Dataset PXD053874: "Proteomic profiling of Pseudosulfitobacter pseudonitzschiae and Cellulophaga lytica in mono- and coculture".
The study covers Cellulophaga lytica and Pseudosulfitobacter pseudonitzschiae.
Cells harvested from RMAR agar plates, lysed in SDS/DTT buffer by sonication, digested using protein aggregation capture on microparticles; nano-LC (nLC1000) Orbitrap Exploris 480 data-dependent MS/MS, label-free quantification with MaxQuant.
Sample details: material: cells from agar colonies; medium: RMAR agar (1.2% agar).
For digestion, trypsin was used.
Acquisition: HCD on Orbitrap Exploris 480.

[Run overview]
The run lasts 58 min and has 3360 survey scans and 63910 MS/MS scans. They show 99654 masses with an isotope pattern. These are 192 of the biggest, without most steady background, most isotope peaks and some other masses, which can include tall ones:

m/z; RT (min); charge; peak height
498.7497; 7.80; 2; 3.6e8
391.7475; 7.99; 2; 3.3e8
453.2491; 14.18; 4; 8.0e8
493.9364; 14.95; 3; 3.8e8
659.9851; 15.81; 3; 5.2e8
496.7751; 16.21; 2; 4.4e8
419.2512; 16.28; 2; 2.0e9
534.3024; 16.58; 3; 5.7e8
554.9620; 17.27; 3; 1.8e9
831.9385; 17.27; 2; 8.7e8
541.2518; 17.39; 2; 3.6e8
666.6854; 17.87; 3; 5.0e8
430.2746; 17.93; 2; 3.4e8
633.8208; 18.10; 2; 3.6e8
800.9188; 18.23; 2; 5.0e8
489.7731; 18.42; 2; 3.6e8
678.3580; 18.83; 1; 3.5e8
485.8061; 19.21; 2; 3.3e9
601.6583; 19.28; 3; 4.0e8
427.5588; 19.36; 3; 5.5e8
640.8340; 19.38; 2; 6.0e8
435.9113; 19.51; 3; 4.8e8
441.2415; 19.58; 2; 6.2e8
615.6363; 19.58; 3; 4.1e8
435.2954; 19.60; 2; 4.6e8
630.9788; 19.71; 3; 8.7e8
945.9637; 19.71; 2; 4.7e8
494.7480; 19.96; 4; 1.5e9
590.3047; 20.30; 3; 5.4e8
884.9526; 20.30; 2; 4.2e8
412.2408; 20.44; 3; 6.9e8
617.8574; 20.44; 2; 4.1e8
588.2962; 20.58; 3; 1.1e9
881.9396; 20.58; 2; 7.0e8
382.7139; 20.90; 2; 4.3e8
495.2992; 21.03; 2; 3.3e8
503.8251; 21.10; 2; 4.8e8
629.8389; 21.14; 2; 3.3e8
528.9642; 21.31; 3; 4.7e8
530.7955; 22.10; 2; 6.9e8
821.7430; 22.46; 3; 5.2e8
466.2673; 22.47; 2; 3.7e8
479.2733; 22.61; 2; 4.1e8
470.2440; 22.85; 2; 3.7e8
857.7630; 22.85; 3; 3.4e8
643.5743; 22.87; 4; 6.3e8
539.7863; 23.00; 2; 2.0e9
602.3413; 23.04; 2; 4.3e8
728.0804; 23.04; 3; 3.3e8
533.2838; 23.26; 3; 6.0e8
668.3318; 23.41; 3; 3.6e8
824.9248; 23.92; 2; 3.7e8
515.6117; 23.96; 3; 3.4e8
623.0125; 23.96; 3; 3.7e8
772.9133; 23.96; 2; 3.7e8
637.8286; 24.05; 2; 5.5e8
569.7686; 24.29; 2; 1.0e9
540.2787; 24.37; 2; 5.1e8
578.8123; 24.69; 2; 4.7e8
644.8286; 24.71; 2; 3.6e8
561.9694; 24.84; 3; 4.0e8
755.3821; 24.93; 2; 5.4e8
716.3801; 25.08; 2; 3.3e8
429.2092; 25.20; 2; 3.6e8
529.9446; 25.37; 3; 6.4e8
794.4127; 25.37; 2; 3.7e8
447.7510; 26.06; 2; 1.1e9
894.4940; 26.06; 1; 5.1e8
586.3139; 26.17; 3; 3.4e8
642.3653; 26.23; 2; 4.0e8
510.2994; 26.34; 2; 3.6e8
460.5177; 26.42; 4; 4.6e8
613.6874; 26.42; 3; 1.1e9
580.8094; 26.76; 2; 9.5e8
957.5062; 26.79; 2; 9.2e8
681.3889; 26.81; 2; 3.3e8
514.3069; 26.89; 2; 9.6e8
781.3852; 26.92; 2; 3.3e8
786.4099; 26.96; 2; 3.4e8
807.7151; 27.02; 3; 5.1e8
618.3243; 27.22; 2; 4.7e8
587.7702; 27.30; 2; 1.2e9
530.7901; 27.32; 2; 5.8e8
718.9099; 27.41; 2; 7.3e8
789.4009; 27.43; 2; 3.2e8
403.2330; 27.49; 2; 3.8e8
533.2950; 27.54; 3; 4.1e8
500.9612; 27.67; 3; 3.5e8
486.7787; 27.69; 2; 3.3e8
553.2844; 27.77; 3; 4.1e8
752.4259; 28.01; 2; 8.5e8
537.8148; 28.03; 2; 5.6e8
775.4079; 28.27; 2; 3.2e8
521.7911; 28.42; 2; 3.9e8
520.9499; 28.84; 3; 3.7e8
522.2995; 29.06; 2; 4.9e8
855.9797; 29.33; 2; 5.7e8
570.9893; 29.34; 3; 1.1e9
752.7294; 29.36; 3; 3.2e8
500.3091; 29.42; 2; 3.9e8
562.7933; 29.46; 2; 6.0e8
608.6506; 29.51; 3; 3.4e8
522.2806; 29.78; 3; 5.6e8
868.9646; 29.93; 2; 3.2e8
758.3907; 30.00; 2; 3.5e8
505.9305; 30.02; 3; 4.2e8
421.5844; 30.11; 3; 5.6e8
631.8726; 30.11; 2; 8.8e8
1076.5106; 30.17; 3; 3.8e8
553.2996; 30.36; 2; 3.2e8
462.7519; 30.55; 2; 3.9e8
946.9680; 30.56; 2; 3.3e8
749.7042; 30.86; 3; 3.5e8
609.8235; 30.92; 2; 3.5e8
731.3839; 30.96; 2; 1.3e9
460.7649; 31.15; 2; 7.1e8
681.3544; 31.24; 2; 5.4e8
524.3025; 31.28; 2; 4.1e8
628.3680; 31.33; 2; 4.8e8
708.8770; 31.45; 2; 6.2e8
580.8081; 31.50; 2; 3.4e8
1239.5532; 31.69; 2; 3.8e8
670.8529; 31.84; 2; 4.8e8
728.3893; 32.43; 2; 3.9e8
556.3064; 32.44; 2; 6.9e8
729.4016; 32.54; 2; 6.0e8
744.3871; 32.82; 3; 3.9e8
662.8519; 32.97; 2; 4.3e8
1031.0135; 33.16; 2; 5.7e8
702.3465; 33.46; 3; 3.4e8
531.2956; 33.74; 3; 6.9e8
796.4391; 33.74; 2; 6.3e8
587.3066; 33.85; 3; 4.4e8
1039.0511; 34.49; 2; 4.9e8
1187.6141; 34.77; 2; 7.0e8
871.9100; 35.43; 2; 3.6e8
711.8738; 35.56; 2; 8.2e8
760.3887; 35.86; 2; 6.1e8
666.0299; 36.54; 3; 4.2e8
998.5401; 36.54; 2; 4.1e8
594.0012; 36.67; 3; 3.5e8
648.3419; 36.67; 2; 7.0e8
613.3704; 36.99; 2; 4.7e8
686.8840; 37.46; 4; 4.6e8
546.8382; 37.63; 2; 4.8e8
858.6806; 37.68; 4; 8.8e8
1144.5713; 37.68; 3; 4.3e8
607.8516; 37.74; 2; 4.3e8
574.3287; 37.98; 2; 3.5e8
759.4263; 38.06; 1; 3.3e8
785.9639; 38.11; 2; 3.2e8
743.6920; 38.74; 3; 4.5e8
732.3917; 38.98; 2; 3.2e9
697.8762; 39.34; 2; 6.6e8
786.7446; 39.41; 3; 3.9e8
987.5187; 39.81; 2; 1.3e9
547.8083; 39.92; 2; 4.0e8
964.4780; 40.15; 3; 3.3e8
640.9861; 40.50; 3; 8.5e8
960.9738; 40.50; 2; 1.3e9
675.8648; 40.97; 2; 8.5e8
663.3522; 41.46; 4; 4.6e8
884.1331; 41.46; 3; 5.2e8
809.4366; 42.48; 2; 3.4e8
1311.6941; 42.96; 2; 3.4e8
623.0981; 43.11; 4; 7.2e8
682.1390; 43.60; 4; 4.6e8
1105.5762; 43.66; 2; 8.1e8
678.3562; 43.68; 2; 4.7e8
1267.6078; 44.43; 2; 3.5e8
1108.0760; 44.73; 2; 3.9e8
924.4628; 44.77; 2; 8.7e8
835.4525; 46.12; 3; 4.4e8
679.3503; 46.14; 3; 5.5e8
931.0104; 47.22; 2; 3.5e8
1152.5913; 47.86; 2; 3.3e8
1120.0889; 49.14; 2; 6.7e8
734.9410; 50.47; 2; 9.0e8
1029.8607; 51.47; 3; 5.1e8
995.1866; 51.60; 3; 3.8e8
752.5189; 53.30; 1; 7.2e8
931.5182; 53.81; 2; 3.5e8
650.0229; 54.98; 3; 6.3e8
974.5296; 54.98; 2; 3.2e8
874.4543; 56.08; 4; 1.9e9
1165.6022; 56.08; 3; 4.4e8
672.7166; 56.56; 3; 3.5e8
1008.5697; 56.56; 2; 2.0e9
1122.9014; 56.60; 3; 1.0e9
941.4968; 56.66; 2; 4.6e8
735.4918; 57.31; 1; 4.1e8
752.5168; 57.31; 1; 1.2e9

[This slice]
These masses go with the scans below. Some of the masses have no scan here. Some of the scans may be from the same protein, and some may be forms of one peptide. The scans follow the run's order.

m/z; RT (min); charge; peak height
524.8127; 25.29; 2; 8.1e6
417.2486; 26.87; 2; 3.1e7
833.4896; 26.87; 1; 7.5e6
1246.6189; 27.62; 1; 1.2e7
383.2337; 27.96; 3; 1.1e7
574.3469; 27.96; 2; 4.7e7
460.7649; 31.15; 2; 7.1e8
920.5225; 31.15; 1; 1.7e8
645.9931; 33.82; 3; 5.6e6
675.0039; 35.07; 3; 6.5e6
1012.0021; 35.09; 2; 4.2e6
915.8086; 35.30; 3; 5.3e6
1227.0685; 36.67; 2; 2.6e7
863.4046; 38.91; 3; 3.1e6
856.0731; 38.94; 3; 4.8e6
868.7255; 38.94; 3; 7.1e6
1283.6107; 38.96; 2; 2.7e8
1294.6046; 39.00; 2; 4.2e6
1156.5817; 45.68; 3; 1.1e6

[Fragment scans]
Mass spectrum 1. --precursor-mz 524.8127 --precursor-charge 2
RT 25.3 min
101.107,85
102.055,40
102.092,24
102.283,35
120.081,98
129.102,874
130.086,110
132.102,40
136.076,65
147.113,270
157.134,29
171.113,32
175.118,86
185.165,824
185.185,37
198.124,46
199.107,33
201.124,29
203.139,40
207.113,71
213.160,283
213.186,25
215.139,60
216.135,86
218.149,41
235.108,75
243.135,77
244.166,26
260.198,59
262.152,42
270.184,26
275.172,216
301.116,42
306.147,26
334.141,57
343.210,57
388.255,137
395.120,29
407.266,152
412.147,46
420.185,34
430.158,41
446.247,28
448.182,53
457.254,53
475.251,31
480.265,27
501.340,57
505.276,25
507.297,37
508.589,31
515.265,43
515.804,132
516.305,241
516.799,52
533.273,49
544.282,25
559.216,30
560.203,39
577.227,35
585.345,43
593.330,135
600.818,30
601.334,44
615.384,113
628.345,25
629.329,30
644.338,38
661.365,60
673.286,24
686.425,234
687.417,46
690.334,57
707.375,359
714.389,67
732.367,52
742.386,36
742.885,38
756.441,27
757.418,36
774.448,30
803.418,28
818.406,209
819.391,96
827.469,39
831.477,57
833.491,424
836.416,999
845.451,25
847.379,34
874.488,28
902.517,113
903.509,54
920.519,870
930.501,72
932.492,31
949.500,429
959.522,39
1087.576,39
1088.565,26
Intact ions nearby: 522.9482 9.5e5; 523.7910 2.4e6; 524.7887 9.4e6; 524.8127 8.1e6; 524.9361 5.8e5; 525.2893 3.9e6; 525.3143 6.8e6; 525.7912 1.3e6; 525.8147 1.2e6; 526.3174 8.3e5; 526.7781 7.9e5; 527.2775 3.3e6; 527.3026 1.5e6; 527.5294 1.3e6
Sequence: KSFANLLGAK
Match probability: 99%
Fragment matches: y1-H2O at 129.102, y9 at 920.519, y8 at 833.491, y1 at 147.113, parent-NH3²⁺ at 516.305, y7 at 686.425, y3 at 275.172, y4 at 388.255, parent-H2O²⁺ at 515.804, b9 at 902.517, y6 at 615.384, y1-NH3 at 130.086, immonium F at 120.081, b2 at 216.135, a1 at 101.107, b6 at 661.365, b8 at 831.477, y5 at 501.340, y9-NH3 at 903.509, b2-H2O at 198.124, y2 at 218.149, b6-NH3 at 644.338, b7-NH3 at 757.418, internal SFAN at 420.185, b2-NH3 at 199.107, b7 at 774.448, y2-NH3 at 201.124, b7-H2O at 756.441, internal SFA at 306.147

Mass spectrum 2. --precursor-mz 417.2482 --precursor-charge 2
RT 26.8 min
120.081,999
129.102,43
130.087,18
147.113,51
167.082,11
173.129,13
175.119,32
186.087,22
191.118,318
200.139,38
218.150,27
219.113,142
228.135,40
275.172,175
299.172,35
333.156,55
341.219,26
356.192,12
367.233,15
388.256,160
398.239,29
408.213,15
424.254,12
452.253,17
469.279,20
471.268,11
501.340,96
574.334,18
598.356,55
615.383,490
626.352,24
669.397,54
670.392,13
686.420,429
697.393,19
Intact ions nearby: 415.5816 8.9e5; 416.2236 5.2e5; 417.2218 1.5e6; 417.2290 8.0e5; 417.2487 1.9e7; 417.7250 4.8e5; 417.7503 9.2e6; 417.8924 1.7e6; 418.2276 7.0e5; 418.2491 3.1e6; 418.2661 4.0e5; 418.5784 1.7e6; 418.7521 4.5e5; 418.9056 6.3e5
Relative to scan 1, this peptide measures about 215.13 Da lighter. Shared peaks include that scan's y1, y2, y3, y4, y5, y6 and y7.
Sequence: FANLLGAK
Match probability: 99%
Fragment matches: immonium F at 120.081, y6 at 615.383, y7 at 686.420, a2 at 191.118, y3 at 275.172, y4 at 388.256, b2 at 219.113, y5 at 501.340, y6-NH3 at 598.356, b3 at 333.156, y7-NH3 at 669.397, y1 at 147.113, y1-H2O at 129.102, internal NL at 228.135, y2-H2O at 200.139, internal ANL at 299.172, internal NLLG at 398.239, y2 at 218.150, internal NLL at 341.219, internal AN at 186.087, y1-NH3 at 130.087

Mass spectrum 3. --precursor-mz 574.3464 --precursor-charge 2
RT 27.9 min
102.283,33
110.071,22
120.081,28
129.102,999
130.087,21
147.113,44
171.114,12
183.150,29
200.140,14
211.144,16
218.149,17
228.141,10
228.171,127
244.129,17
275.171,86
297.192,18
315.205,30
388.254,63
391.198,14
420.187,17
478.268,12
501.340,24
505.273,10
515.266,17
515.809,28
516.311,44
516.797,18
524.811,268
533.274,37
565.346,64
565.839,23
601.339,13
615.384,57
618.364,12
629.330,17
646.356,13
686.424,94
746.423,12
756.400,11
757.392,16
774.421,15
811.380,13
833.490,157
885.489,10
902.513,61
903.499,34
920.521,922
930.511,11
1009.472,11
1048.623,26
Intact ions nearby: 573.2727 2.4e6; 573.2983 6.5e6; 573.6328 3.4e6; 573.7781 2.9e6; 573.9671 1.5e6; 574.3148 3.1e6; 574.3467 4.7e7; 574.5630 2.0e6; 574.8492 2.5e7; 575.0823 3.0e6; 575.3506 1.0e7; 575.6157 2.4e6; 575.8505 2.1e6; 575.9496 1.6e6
Against scan 1, this peptide measures about 99.07 Da heavier. Recurring here: that scan's y2, y3, y4, y5, y6, y7, y8 and y9. Shifted by that mass: that scan's b2 to 315.205 (b3 here).
Sequence: VKSFANLLGAK
Match probability: 99%
Fragment matches: y1-H2O at 129.102, y9 at 920.521, y10²⁺ at 524.811, y8 at 833.490, b2 at 228.171, y7 at 686.424, y3 at 275.171, parent-H2O²⁺ at 565.346, y4 at 388.254, y9-H2O at 902.513, y6 at 615.384, y1 at 147.113, y9-NH3 at 903.499, b3 at 315.205, immonium F at 120.081, y10-H2O²⁺ at 515.809, y10 at 1048.623, y5 at 501.340, y1-NH3 at 130.087, b3-H2O at 297.192, y2 at 218.149, internal SFAN at 420.187, b2-NH3 at 211.144, y2-H2O at 200.140, internal LG at 171.114

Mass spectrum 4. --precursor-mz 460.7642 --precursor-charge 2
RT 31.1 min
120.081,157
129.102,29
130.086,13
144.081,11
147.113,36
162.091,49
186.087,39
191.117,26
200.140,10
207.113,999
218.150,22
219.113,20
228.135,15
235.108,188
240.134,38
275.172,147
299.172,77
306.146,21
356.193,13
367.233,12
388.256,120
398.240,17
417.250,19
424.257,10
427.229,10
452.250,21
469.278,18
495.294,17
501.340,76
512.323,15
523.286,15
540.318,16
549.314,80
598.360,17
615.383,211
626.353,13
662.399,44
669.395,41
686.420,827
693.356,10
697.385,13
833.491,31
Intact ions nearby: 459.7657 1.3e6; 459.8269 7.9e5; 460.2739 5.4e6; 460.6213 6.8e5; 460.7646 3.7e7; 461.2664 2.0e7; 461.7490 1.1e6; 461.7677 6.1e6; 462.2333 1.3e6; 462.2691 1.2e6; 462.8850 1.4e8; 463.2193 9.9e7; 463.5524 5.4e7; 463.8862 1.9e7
Relative to scan 2, the neutral mass is about 87.03 Da heavier. Recurring here: scan 2's y1, y2, y3, y4, y5, y6 and y7. Moved by the same mass: that scan's b2 to 306.146 (b3 here).
Sequence: SFANLLGAK
Match probability: 99%
Fragment matches: a2 at 207.113, y7 at 686.420, y6 at 615.383, b2 at 235.108, immonium F at 120.081, y3 at 275.172, y4 at 388.256, internal ANL at 299.172, y5 at 501.340, y7-NH3 at 669.395, internal AN at 186.087, y1 at 147.113, y8 at 833.491, y1-H2O at 129.102, internal FA-CO at 191.117, y2 at 218.150, b3 at 306.146, parent-NH3²⁺ at 452.250, internal FA at 219.113, y8²⁺ at 417.250, internal NLLG at 398.240, y6-NH3 at 598.360, internal NL at 228.135, y1-NH3 at 130.086, y2-H2O at 200.140

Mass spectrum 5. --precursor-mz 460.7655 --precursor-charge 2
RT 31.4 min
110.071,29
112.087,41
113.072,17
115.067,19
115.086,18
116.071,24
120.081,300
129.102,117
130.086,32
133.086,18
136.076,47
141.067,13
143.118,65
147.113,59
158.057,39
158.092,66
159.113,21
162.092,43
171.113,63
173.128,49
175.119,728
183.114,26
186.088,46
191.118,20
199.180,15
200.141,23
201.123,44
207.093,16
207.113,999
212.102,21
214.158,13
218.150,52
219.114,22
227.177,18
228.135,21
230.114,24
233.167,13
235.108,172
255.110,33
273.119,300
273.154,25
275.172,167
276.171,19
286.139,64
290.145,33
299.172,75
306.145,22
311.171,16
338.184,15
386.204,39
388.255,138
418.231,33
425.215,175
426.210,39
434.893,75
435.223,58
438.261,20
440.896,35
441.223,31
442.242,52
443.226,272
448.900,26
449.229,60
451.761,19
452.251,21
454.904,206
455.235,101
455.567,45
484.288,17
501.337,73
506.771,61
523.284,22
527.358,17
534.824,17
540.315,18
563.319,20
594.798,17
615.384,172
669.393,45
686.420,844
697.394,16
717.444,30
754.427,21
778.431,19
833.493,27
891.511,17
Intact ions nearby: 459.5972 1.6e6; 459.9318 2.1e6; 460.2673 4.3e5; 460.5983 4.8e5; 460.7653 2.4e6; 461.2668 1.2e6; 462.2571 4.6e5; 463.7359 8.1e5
Same precursor as scan 4 and at about the same time. The peaks in common include that scan's y1, y2, y3, y4, y5, y6, y7 and y8.
Sequence: SFANLLGAK
Match probability: 99%
Fragment matches: a2 at 207.113, y7 at 686.420, immonium F at 120.081, y6 at 615.384, b2 at 235.108, y3 at 275.172, y4 at 388.255, y1-H2O at 129.102, internal ANL at 299.172, y5 at 501.337, internal AN-CO at 158.092, internal LG-CO at 143.118, internal LG at 171.113, y1 at 147.113, y2 at 218.150, internal AN at 186.088, y7-NH3 at 669.393, y2-NH3 at 201.123, y1-NH3 at 130.086, y8 at 833.493, y2-H2O at 200.141, internal FA at 219.114, b3 at 306.145, internal NL at 228.135, parent-NH3²⁺ at 452.251, internal FA-CO at 191.118, parent-H2O²⁺ at 451.761, internal LL at 227.177, internal LL-CO at 199.180

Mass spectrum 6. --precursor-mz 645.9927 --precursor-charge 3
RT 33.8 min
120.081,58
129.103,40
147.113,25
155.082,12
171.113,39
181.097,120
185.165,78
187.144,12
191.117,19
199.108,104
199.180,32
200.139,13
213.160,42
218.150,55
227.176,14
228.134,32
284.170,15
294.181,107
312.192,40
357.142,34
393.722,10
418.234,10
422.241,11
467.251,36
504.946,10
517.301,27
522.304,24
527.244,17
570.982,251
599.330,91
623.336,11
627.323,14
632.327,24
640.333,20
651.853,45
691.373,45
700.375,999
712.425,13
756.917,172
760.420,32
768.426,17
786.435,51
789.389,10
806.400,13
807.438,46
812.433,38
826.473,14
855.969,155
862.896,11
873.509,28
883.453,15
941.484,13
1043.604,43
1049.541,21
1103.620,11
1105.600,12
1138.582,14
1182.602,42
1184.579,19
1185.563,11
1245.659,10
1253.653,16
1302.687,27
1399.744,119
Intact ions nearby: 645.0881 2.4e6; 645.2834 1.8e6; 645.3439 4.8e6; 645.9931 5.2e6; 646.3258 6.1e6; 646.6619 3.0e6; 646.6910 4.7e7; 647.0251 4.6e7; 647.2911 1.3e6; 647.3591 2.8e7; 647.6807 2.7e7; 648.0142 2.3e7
Sequence: IVFASSFNEDNIPAFHK
Match probability: 90%
Fragment matches: y5 at 599.330, a2 at 185.165, immonium F at 120.081, b2 at 213.160, y1-H2O at 129.103, y1 at 147.113, y10 at 1184.579, y9-NH3²⁺ at 527.244, y2 at 284.170, y7 at 826.473, y8 at 941.484, y6 at 712.425

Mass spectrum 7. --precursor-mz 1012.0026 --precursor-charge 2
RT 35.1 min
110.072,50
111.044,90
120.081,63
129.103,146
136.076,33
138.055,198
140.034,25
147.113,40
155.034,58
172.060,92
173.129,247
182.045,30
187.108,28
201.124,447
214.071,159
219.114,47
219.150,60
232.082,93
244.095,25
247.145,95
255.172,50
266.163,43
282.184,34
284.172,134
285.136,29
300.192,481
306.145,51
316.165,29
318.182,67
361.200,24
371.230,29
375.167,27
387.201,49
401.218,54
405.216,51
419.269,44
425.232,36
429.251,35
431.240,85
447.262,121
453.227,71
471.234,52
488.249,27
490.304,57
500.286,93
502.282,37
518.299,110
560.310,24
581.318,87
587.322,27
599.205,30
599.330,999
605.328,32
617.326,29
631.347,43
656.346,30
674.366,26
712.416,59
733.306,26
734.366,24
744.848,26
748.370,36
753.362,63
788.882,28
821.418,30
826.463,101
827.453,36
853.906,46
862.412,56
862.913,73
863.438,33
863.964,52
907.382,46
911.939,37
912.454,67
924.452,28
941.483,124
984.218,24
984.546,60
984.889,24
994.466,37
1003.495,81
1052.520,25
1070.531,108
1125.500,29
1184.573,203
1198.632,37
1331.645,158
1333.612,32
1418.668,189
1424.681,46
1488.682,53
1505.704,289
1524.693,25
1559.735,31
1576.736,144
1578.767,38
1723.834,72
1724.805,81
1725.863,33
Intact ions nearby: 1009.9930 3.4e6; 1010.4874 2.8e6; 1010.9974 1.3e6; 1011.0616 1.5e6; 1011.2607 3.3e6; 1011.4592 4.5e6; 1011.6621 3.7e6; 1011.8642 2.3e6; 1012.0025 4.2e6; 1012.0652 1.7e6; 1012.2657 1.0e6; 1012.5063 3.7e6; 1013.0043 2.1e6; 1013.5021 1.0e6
Against scan 6, this peptide measures about 87.03 Da heavier. Shared peaks include scan 6's y1, y2, y5, y6, y7, y8 and y10. Moved by the same mass: scan 6's b2 to 300.192 (b3 here).
Sequence: SIVFASSFNEDNIPAFHK
Match probability: 99%
Fragment matches: y5 at 599.330, b3 at 300.192, b2 at 201.124, y13 at 1505.704, a2 at 173.129, y10 at 1184.573, y12 at 1418.668, y11 at 1331.645, y1-H2O at 129.103, y14 at 1576.736, y2 at 284.172, y8 at 941.483, b4 at 447.262, b5 at 518.299, y9 at 1070.531, y7 at 826.463, internal VF at 247.145, b5-H2O at 500.286, y3 at 431.240, parent-NH3²⁺ at 1003.495, y15²⁺ 13C at 862.913, y15 at 1723.834, internal PAFH at 453.227, internal VFA at 318.182, y13²⁺ at 753.362, immonium F at 120.081, internal VF-CO at 219.150, y6 at 712.416, a5 at 490.304, y15²⁺ at 862.412, y13-NH3 at 1488.682, internal VFAS at 405.216, internal FAS at 306.145, immonium H at 110.072, internal FA at 219.114, y15-NH3²⁺ at 853.906, b13 at 1424.681, a4 at 419.269, y2-H2O at 266.163, y1 at 147.113, y16²⁺ at 911.939, y4 at 502.282, b4-H2O at 429.251, b3-H2O at 282.184, b6 at 605.328, y14-NH3 at 1559.735, b8-H2O at 821.418, internal FH at 285.136, internal PAF at 316.165, y8-NH3 at 924.452, y14²⁺ at 788.882, b6-H2O at 587.322, y13-NH3²⁺ at 744.848, y9-H2O at 1052.520, internal NE at 244.095

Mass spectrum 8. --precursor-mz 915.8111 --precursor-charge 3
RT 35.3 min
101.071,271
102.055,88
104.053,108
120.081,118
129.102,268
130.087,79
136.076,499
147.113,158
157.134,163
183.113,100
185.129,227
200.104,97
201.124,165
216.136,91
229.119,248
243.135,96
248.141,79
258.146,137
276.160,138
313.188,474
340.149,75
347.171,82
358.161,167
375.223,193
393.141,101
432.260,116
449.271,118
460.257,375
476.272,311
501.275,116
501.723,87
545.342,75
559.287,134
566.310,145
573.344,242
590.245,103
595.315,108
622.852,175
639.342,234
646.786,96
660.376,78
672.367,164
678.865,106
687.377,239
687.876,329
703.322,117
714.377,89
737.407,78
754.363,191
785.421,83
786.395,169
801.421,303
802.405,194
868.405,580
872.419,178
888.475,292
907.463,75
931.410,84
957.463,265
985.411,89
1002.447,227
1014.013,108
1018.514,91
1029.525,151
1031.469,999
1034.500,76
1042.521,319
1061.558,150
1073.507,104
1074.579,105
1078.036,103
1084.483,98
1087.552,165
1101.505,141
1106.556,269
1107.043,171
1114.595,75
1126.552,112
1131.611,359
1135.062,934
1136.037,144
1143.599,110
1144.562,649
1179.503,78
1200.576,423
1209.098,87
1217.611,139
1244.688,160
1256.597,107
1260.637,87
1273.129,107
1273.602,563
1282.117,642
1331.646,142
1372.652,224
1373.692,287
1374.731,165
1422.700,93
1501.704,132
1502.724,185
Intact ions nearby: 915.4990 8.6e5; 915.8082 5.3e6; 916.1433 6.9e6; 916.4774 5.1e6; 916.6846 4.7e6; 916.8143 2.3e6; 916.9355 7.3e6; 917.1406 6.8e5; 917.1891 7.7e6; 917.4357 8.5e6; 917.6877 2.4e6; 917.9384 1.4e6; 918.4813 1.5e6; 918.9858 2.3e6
Sequence: IAQFISKTNAGIEVEIYNDYTVEK
Match probability: 99%
Fragment matches: y8 at 1031.469, y20-NH3²⁺ at 1135.062, y9 at 1144.562, y7 at 868.405, y10 at 1273.602, immonium Y at 136.076, b3 at 313.188, b4 at 460.257, b11 at 1131.611, b13²⁺ 13C at 687.876, y4 at 476.272, b15²⁺ at 801.421, immonium Q at 101.071, y1-H2O at 129.102, internal EV at 229.119, b5 at 573.344, b13²⁺ at 687.377, y5 at 639.342, b2 at 185.129, y11 at 1372.652, y3 at 375.223, y6 at 754.363, b12²⁺ at 622.852, internal EVE at 358.161, internal IS at 201.124, a2 at 157.134, b12 at 1244.688, y1 at 147.113, b11²⁺ at 566.310, y2 at 276.160, y2-H2O at 258.146, y12 at 1501.704, immonium F at 120.081, a4 at 432.260, y9-H2O at 1126.552, y20²⁺ at 1143.599, b13-NH3²⁺ at 678.865, b10 at 1074.579, y19-H2O²⁺ at 1078.036, internal YND at 393.141, internal IS-H2O at 183.113, internal AQ at 200.104, internal IE at 243.135, internal SK at 216.136, immonium E at 102.055, internal AQF at 347.171, y1-NH3 at 130.087, b6 at 660.376, y18-H2O²⁺ at 1034.500, b11-NH3 at 1114.595, internal EVE-H2O at 340.149, a5 at 545.342

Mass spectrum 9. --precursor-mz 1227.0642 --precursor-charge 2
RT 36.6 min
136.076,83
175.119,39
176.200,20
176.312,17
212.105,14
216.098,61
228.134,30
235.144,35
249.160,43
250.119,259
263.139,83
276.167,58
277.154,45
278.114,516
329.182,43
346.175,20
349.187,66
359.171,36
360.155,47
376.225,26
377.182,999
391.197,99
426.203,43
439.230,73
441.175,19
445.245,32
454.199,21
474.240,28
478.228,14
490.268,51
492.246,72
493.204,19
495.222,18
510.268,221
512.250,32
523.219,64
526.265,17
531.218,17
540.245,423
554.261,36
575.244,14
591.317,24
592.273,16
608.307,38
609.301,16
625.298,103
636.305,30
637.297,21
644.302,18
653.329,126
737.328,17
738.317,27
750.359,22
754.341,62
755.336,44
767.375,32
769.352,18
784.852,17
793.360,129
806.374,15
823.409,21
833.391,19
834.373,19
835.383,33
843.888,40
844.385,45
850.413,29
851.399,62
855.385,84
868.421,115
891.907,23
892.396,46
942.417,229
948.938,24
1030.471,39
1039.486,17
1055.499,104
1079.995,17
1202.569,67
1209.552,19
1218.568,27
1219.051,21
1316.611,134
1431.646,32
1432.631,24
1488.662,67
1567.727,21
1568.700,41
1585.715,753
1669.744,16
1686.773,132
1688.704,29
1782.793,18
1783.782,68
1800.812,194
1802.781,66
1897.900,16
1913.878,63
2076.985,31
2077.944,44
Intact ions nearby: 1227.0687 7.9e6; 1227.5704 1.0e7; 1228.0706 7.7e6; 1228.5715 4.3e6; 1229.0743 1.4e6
Sequence: NYVYINTPGDNFLSTEDAYTR
Match probability: 99%
Fragment matches: b3 at 377.182, y14 at 1585.715, b2 at 278.114, b4 at 540.245, a2 at 250.119, y8 at 942.417, y4 at 510.268, y16 at 1800.812, y11 at 1316.611, y15 at 1686.773, y14²⁺ at 793.360, b5 at 653.329, b7 at 868.421, y9 at 1055.499, y5 at 625.298, internal YIN at 391.197, y7 at 855.385, internal YV at 263.139, immonium Y at 136.076, y3 at 439.230, internal YINT at 492.246, y16-NH3 at 1783.782, y13 at 1488.662, y10 at 1202.569, a3 at 349.187, b4-NH3 at 523.219, y17 at 1913.878, y6 at 754.341, b7-NH3 at 851.399, internal NT at 216.098, y2 at 276.167, internal VYIN at 490.268, b3-NH3 at 360.155, y16-NH3²⁺ at 892.396, y15²⁺ 13C at 844.385, internal YI at 277.154, internal YVY at 426.203, internal YI-CO at 249.160, internal INT at 329.182, y14-NH3 at 1568.700, y15²⁺ at 843.888, y18-NH3²⁺ at 1030.471, y1 at 175.119, b3-H2O at 359.171, internal YV-CO at 235.144, a4 at 512.250, y12 at 1431.646, b6 at 767.375, b5-NH3 at 636.305, internal IN at 228.134, b7-H2O at 850.413, internal VYI at 376.225, y17-NH3²⁺ at 948.938, y16-H2O²⁺ at 891.907, y16-H2O at 1782.793, internal PGDNFL at 644.302, y14-NH3²⁺ at 784.852, y19-NH3²⁺ at 1079.995, internal PGDNF at 531.218, y15-NH3 at 1669.744

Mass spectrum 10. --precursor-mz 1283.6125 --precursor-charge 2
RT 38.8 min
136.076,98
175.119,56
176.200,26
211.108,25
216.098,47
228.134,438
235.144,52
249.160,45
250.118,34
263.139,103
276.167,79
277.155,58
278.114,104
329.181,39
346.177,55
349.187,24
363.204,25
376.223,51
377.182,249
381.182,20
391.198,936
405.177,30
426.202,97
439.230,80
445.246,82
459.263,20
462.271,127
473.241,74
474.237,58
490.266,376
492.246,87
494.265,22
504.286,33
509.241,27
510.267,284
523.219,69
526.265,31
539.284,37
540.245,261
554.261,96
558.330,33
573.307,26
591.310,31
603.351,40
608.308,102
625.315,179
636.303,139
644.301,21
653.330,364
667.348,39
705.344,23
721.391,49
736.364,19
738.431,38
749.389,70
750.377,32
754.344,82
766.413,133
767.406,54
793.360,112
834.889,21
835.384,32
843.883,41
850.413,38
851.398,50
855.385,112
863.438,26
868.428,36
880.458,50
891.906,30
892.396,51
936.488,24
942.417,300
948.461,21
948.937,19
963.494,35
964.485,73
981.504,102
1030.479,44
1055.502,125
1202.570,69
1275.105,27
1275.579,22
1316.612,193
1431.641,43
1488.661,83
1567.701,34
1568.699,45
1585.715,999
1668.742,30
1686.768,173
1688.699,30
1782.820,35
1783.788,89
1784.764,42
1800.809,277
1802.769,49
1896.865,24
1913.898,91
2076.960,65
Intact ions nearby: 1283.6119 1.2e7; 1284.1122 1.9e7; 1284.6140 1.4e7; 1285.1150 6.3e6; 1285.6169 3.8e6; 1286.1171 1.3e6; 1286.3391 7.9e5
Against scan 9, the neutral mass is about 113.10 Da heavier. The peaks in common include scan 9's y12, y13, y14, y14²⁺, y15, y15²⁺, y16 and y17. Shifted by that mass: scan 9's b3 to 490.266 (b4 here), b4 to 653.330 (b5 here), b5 to 766.413 (b6 here), b6 to 880.458 (b7 here), b7 to 981.504 (b8 here).
Sequence: INYVYINTPGDNFLSTEDAYTR
Match probability: 99%
Fragment matches: y14 at 1585.715, b3 at 391.198, b2 at 228.134, b4 at 490.266, b5 at 653.330, y8 at 942.417, y4 at 510.267, y16 at 1800.809, internal NYVY at 540.245, internal NYV at 377.182, y11 at 1316.612, y15 at 1686.768, b5-NH3 at 636.303, b6 at 766.413, a4 at 462.271, y9 at 1055.502, y14²⁺ at 793.360, y7 at 855.385, internal NY at 278.114, internal YV at 263.139, b8 at 981.504, immonium Y at 136.076, internal YVY at 426.202, y17 at 1913.898, y16-NH3 at 1783.788, internal YINT at 492.246, y13 at 1488.661, y6 at 754.344, y3 at 439.230, y2 at 276.167, b4-NH3 at 473.241, b8-NH3 at 964.485, b6-NH3 at 749.389, y10 at 1202.570, y18 at 2076.960, internal YI at 277.155, y1 at 175.119, internal YV-CO at 235.144, y16-NH3²⁺ at 892.396, internal VYI at 376.223, b7 at 880.458, internal NT at 216.098, internal YI-CO at 249.160, y14-NH3 at 1568.699, y12 at 1431.641, y15²⁺ at 843.883, internal INT at 329.181, internal YVYI at 539.284, b8-H2O at 963.494, y14-H2O at 1567.701, internal NY-CO at 250.118, y16-H2O²⁺ at 891.906, y15-H2O at 1668.742, parent-NH3²⁺ at 1275.105, b7-NH3 at 863.438, a3 at 363.204, b2-NH3 at 211.108, y17-NH3 at 1896.865, internal PGDNFL at 644.301, y17-NH3²⁺ at 948.937

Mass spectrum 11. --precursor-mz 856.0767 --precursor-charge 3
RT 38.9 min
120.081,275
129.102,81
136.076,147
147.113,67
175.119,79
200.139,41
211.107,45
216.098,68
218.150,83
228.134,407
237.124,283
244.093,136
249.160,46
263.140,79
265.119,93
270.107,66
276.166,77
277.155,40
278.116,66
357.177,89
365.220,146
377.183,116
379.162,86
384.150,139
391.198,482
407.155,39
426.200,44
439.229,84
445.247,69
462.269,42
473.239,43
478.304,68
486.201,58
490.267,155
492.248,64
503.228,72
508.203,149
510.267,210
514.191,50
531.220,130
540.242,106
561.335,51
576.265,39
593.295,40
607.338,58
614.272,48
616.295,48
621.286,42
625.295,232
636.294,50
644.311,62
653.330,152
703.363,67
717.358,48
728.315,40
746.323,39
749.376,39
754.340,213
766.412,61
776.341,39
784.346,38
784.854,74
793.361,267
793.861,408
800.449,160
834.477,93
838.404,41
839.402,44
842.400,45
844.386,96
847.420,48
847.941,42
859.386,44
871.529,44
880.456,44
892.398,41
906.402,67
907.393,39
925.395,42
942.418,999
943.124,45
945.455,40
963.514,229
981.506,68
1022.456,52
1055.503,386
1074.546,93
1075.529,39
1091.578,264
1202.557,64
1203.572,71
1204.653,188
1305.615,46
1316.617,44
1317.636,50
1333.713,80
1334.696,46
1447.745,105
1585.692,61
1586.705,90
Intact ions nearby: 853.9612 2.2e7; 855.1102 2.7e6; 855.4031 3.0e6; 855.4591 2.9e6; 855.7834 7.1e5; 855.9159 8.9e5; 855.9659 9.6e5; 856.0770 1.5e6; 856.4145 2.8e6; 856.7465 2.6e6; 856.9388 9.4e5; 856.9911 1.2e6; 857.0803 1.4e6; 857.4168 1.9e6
The same neutral mass as scan 10, in a different charge state and at about the same time. The peaks in common include that scan's y2, y3, y4, y6, y8, y9, y11 and y14²⁺.
Sequence: INYVYINTPGDNFLSTEDAYTR
Match probability: 99%
Fragment matches: y8 at 942.418, b3 at 391.198, y14²⁺ 13C at 793.861, b2 at 228.134, y9 at 1055.503, internal YT-CO at 237.124, immonium F at 120.081, y14²⁺ at 793.361, y5 at 625.295, y6 at 754.340, y4 at 510.267, b4 at 490.267, b5 at 653.330, immonium Y at 136.076, internal PGDN at 384.150, internal PGDNF at 531.220, internal NYV at 377.183, internal NYVY at 540.242, internal YT at 265.119, y3 at 439.229, internal YV at 263.140, y1 at 175.119, y2 at 276.166, y14-NH3²⁺ at 784.854, internal NT at 216.098, b8 at 981.506, internal PGD at 270.107, internal NY at 278.116, internal YINT at 492.248, b6 at 766.412, internal YI-CO at 249.160, b2-NH3 at 211.107, internal YVY at 426.200, y11 at 1316.617, b7 at 880.456, b4-NH3 at 473.239, a4 at 462.269, y8-NH3 at 925.395, a2 at 200.139, y16-NH3²⁺ at 892.398, internal YI at 277.155

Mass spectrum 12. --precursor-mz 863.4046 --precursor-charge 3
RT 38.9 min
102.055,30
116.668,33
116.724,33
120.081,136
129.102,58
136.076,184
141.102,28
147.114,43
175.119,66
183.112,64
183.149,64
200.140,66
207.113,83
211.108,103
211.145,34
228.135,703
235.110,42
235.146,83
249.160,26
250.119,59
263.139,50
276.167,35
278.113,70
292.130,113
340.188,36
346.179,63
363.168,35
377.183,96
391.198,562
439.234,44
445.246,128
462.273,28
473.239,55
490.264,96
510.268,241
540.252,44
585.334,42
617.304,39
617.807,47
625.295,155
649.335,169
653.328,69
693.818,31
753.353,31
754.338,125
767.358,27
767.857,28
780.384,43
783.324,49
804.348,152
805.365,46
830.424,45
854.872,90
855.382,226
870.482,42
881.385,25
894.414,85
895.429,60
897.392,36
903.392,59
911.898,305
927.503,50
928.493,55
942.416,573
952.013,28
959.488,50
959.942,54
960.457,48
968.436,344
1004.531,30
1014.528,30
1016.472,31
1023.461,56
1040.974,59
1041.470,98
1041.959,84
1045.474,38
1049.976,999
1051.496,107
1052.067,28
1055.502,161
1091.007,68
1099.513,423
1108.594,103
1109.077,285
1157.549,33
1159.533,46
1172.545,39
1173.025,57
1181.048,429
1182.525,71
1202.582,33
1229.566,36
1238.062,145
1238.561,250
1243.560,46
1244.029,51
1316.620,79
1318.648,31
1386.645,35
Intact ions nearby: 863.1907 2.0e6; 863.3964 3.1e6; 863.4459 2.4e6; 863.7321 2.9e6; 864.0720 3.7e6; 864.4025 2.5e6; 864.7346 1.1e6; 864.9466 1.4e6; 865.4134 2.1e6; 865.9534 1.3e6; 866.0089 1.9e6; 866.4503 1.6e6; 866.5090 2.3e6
Relative to scan 10, the neutral mass is about 21.98 Da heavier. Shared peaks include that scan's y3, y4, y6, y7, y8, y9, y10 and y11. Moved by the same mass, divided by the ion's charge: scan 10's y14²⁺ to 804.348, y15²⁺ to 854.872.
Sequence: INYVYINTPGDNFLSTEDAYTR and a sodium ion in place of a proton (+21.982 Da), position not fixed by the fragments
Match probability: 90%
Fragment matches: y18²⁺ at 1049.976, b2 at 228.135, y8 at 942.416, b3 at 391.198, y20²⁺ at 1181.048, y19²⁺ at 1099.513, y17²⁺ at 968.436, y16²⁺ at 911.898, y21²⁺ 13C at 1238.561, y4 at 510.268, y7 at 855.382, immonium Y at 136.076, y9 at 1055.502, y5 at 625.295, y14²⁺ at 804.348, y21²⁺ at 1238.062, immonium F at 120.081, y6 at 754.338, b2-NH3 at 211.108, y18-NH3²⁺ at 1041.470, internal NYV at 377.183, b4 at 490.264, y15²⁺ at 854.872, internal YV-CO at 235.146, internal AY-CO at 207.113, y11 at 1316.620, internal NY at 278.113, b5 at 653.328, y19-NH3²⁺ at 1091.007, y1 at 175.119, a2 at 200.140, y18-H2O²⁺ at 1040.974, y16-NH3²⁺ at 903.392, internal NY-CO at 250.119, b4-NH3 at 473.239, y17-NH3²⁺ at 959.942, internal YV at 263.139, y3 at 439.234, internal AY at 235.110, y20-NH3²⁺ at 1172.545, y21-NH3²⁺ at 1229.566, b12 at 1386.645, y2 at 276.167, y10 at 1202.582, immonium E at 102.055, a4 at 462.273

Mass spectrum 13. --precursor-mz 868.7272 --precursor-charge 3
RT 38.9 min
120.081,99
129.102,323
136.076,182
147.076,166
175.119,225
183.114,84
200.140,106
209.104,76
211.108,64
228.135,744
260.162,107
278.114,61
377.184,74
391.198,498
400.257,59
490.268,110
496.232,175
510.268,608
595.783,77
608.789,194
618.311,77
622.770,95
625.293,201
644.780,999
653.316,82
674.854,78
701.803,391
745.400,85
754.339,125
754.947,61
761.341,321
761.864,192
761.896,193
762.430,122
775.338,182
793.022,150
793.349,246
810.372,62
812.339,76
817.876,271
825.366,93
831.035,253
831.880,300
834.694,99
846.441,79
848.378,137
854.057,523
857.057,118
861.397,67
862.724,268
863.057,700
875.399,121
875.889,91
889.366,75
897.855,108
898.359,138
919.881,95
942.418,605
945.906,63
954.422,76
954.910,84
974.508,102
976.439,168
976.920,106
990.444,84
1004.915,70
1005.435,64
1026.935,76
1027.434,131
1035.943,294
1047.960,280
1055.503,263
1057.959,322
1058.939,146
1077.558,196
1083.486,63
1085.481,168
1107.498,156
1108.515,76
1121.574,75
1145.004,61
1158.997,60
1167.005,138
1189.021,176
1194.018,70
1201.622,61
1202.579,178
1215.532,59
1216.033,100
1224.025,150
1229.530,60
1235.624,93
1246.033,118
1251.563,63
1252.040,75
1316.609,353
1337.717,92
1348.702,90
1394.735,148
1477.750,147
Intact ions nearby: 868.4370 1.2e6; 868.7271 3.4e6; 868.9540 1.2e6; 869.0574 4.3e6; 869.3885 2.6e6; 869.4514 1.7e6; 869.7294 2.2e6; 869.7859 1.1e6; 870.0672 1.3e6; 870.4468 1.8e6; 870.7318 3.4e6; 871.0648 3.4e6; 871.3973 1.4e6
Against scan 10, the neutral mass is about 37.95 Da heavier. The peaks in common include scan 10's b4, y1, y4, y6, y8, y9, y10 and y11. Moved by the same mass, divided by the ion's charge: scan 10's y14²⁺ to 812.339.
Sequence: INYVYINTPGDNFLSTEDAYTR and a calcium ion in place of two protons (+37.947 Da), position not fixed by the fragments
Match probability: 90%
Fragment matches: b2 at 228.135, parent-NH3³⁺ at 863.057, y4 at 510.268, y8 at 942.418, b3 at 391.198, y11 at 1316.609, y18²⁺ at 1057.959, parent-H2O³⁺ at 862.724, y9 at 1055.503, y21³⁺ at 831.035, y1 at 175.119, y5 at 625.293, immonium Y at 136.076, y10 at 1202.579, y20²⁺ at 1189.021, y19²⁺ at 1107.498, y20³⁺ at 793.022, y6 at 754.339, y21²⁺ at 1246.033, b4 at 490.268, a2 at 200.140, immonium F at 120.081, y16²⁺ at 919.881, y14²⁺ at 812.339, internal NYV at 377.184, b2-NH3 at 211.108

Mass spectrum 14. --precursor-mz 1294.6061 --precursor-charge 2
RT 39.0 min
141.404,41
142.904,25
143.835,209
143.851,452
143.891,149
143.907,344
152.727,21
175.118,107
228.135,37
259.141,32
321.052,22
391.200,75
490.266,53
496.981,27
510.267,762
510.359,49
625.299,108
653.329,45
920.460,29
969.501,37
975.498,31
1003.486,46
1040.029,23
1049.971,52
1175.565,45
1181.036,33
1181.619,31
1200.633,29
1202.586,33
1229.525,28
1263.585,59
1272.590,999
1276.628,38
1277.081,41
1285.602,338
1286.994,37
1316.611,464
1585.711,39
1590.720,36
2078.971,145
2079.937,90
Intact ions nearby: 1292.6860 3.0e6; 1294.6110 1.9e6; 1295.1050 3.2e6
Same neutral mass and time as scan 12, whose b4, b5, y4, y5, y10, y11, y18²⁺ and y20²⁺ are here too. So it is probably the same peptide, though this scan can't settle it alone.
Sequence: unidentified

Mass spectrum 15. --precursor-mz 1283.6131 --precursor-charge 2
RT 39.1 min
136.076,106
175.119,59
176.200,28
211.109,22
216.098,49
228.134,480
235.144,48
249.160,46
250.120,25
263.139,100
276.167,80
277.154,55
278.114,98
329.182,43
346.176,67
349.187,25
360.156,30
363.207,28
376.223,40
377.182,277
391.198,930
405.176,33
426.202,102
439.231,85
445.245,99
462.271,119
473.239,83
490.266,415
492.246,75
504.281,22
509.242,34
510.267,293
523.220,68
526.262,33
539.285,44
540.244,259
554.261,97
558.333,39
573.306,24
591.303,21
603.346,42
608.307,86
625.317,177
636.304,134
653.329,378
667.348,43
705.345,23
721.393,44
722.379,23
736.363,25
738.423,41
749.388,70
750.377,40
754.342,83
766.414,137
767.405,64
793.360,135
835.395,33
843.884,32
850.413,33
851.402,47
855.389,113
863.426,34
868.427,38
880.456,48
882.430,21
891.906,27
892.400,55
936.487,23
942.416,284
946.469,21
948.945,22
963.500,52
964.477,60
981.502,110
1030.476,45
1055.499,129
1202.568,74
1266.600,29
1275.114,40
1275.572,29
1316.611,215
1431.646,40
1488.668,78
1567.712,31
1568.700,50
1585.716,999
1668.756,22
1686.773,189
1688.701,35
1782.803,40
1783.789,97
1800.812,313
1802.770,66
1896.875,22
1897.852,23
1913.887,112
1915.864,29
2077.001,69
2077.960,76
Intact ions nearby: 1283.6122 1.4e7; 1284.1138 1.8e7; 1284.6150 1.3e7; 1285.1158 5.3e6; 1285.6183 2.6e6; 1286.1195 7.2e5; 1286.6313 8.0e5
Same precursor as scan 10 and at about the same time. The peaks in common include scan 10's y12, y13, y14, y14²⁺, y15, y15²⁺, y16 and y17.
Sequence: INYVYINTPGDNFLSTEDAYTR
Match probability: 99%
Fragment matches: y14 at 1585.716, b3 at 391.198, b2 at 228.134, b4 at 490.266, b5 at 653.329, y16 at 1800.812, y4 at 510.267, y8 at 942.416, internal NYV at 377.182, internal NYVY at 540.244, y11 at 1316.611, y15 at 1686.773, b6 at 766.414, y14²⁺ at 793.360, b5-NH3 at 636.304, y9 at 1055.499, a4 at 462.271, y7 at 855.389, y17 at 1913.887, b8 at 981.502, immonium Y at 136.076, internal YVY at 426.202, internal YV at 263.139, internal NY at 278.114, y16-NH3 at 1783.789, y3 at 439.231, b4-NH3 at 473.239, y6 at 754.342, y2 at 276.167, y13 at 1488.668, internal YINT at 492.246, y10 at 1202.568, b6-NH3 at 749.388, b8-NH3 at 964.477, y1 at 175.119, internal YI at 277.154, y16-NH3²⁺ at 892.400, b8-H2O at 963.500, y14-NH3 at 1568.700, internal NT at 216.098, b7 at 880.456, internal YV-CO at 235.144, internal YI-CO at 249.160, y18-NH3²⁺ at 1030.476, internal YVYI at 539.285, internal INT at 329.182, a6 at 738.423, y12 at 1431.646, internal VYI at 376.223, y16-H2O at 1782.803, b7-NH3 at 863.426, y15²⁺ at 843.884, y14-H2O at 1567.712, a3 at 363.207, y16-H2O²⁺ at 891.906, internal NY-CO at 250.120, y17-NH3 at 1896.875, b2-NH3 at 211.109, y15-H2O at 1668.756

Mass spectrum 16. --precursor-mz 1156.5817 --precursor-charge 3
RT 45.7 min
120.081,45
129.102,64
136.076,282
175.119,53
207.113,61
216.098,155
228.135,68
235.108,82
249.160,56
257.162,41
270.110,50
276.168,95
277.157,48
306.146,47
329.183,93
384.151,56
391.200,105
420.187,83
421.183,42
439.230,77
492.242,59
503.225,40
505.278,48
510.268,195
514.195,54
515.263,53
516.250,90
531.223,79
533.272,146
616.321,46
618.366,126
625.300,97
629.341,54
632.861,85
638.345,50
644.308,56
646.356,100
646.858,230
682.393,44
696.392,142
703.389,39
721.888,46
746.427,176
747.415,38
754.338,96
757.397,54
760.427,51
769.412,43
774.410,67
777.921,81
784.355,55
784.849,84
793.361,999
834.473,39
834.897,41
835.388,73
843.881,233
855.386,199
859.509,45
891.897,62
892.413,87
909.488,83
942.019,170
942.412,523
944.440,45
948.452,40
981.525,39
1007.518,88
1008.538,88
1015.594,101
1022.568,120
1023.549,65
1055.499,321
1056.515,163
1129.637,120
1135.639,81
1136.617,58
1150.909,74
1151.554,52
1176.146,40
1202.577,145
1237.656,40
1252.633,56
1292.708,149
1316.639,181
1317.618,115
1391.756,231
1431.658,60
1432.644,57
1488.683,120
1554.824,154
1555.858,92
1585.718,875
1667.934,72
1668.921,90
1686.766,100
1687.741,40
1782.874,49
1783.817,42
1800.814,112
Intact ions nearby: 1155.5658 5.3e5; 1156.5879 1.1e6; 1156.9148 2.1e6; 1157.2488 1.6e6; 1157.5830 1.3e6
Compared with scan 15, this peptide measures about 901.51 Da heavier. Shared peaks include that scan's y10, y12, y13, y14, y14²⁺, y15, y15²⁺ and y16. Shifted by that mass: scan 15's b2 to 1129.637 (b11 here), b3 to 1292.708 (b12 here), b4 to 1391.756 (b13 here), b5 to 1554.824 (b14 here), b6 to 1667.934 (b15 here).
Sequence: SFANLLGAKINYVYINTPGDNFLSTEDAYTR
Match probability: 99%
Fragment matches: y14²⁺ at 793.361, y14 at 1585.718, y8 at 942.412, y9 at 1055.499, immonium Y at 136.076, y15²⁺ at 843.881, b13 at 1391.756, b12²⁺ at 646.858, y7 at 855.386, y4 at 510.268, b17²⁺ at 942.019, internal NT at 216.098, b14 at 1554.824, b12 at 1292.708, b5 at 533.272, y10 at 1202.577, b13²⁺ at 696.392, a6 at 618.366, y13 at 1488.683, b11 at 1129.637, y16 at 1800.814, internal INY at 391.200, b10 at 1015.594, b6 at 646.356, y15 at 1686.766, y5 at 625.300, y6 at 754.338, y2 at 276.168, internal INT at 329.183, b5-NH3 at 516.250, y14-NH3²⁺ at 784.849, b4 at 420.187, b2 at 235.108, b14²⁺ at 777.921, internal PGDNF at 531.223, y3 at 439.230, parent-NH3³⁺ at 1150.909, b15 at 1667.934, internal NL at 228.135, b8 at 774.410, y16-H2O²⁺ at 891.897, a2 at 207.113, y12 at 1431.658, internal YINT at 492.242, internal PGDN at 384.151, internal YI-CO at 249.160, internal PGDNFL at 644.308, y14-H2O²⁺ at 784.355, b6-NH3 at 629.341, b8-NH3 at 757.397, b5-H2O at 515.263, y1 at 175.119, b12-NH3²⁺ at 638.345, internal PGD at 270.110, a5 at 505.278, internal YI at 277.157, b3 at 306.146, immonium F at 120.081, b14-NH3²⁺ at 769.412, internal GAK at 257.162, y17-H2O²⁺ at 948.452, b18-H2O²⁺ at 981.525, b15²⁺ at 834.473, b7 at 703.389

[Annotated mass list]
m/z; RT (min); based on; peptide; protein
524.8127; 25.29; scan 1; KSFANLLGAK; UspA domain-containing protein (F0RFQ8)
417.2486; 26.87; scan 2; FANLLGAK; UspA domain-containing protein (F0RFQ8)
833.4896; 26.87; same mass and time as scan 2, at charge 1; FANLLGAK; UspA domain-containing protein (F0RFQ8)
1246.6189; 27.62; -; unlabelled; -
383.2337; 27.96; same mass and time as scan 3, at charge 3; VKSFANLLGAK; UspA domain-containing protein (F0RFQ8)
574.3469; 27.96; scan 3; VKSFANLLGAK; UspA domain-containing protein (F0RFQ8)
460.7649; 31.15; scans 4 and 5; SFANLLGAK; UspA domain-containing protein (F0RFQ8)
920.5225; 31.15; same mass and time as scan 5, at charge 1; SFANLLGAK; UspA domain-containing protein (F0RFQ8)
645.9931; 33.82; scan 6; IVFASSFNEDNIPAFHK; UspA domain-containing protein (F0RFQ8)
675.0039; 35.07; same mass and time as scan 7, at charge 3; SIVFASSFNEDNIPAFHK; UspA domain-containing protein (F0RFQ8)
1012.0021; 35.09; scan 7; SIVFASSFNEDNIPAFHK; UspA domain-containing protein (F0RFQ8)
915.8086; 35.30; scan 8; IAQFISKTNAGIEVEIYNDYTVEK; UspA domain-containing protein (F0RFQ8)
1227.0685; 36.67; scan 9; NYVYINTPGDNFLSTEDAYTR; UspA domain-containing protein (F0RFQ8)
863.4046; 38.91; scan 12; INYVYINTPGDNFLSTEDAYTR, carrying a sodium ion in place of a proton (+21.982 Da) at an undetermined site; UspA domain-containing protein (F0RFQ8)
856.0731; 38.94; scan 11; INYVYINTPGDNFLSTEDAYTR; UspA domain-containing protein (F0RFQ8)
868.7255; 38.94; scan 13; INYVYINTPGDNFLSTEDAYTR and a calcium ion in place of two protons (+37.947 Da), position not fixed by the fragments; UspA domain-containing protein (F0RFQ8)
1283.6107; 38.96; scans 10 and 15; INYVYINTPGDNFLSTEDAYTR; UspA domain-containing protein (F0RFQ8)
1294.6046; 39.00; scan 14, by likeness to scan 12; INYVYINTPGDNFLSTEDAYTR and a sodium ion in place of a proton (+21.982 Da), position not fixed by the fragments; UspA domain-containing protein (F0RFQ8)
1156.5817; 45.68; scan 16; SFANLLGAKINYVYINTPGDNFLSTEDAYTR; UspA domain-containing protein (F0RFQ8)

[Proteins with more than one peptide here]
- Scans 1, 2, 3, 4, 5, 6, 7, 8, 9, 10, 11, 12, 13, 15 and 16: 10 peptides of UspA domain-containing protein (Celly_2212, F0RFQ8). These scans cover residues 149-223 of its 272 residues.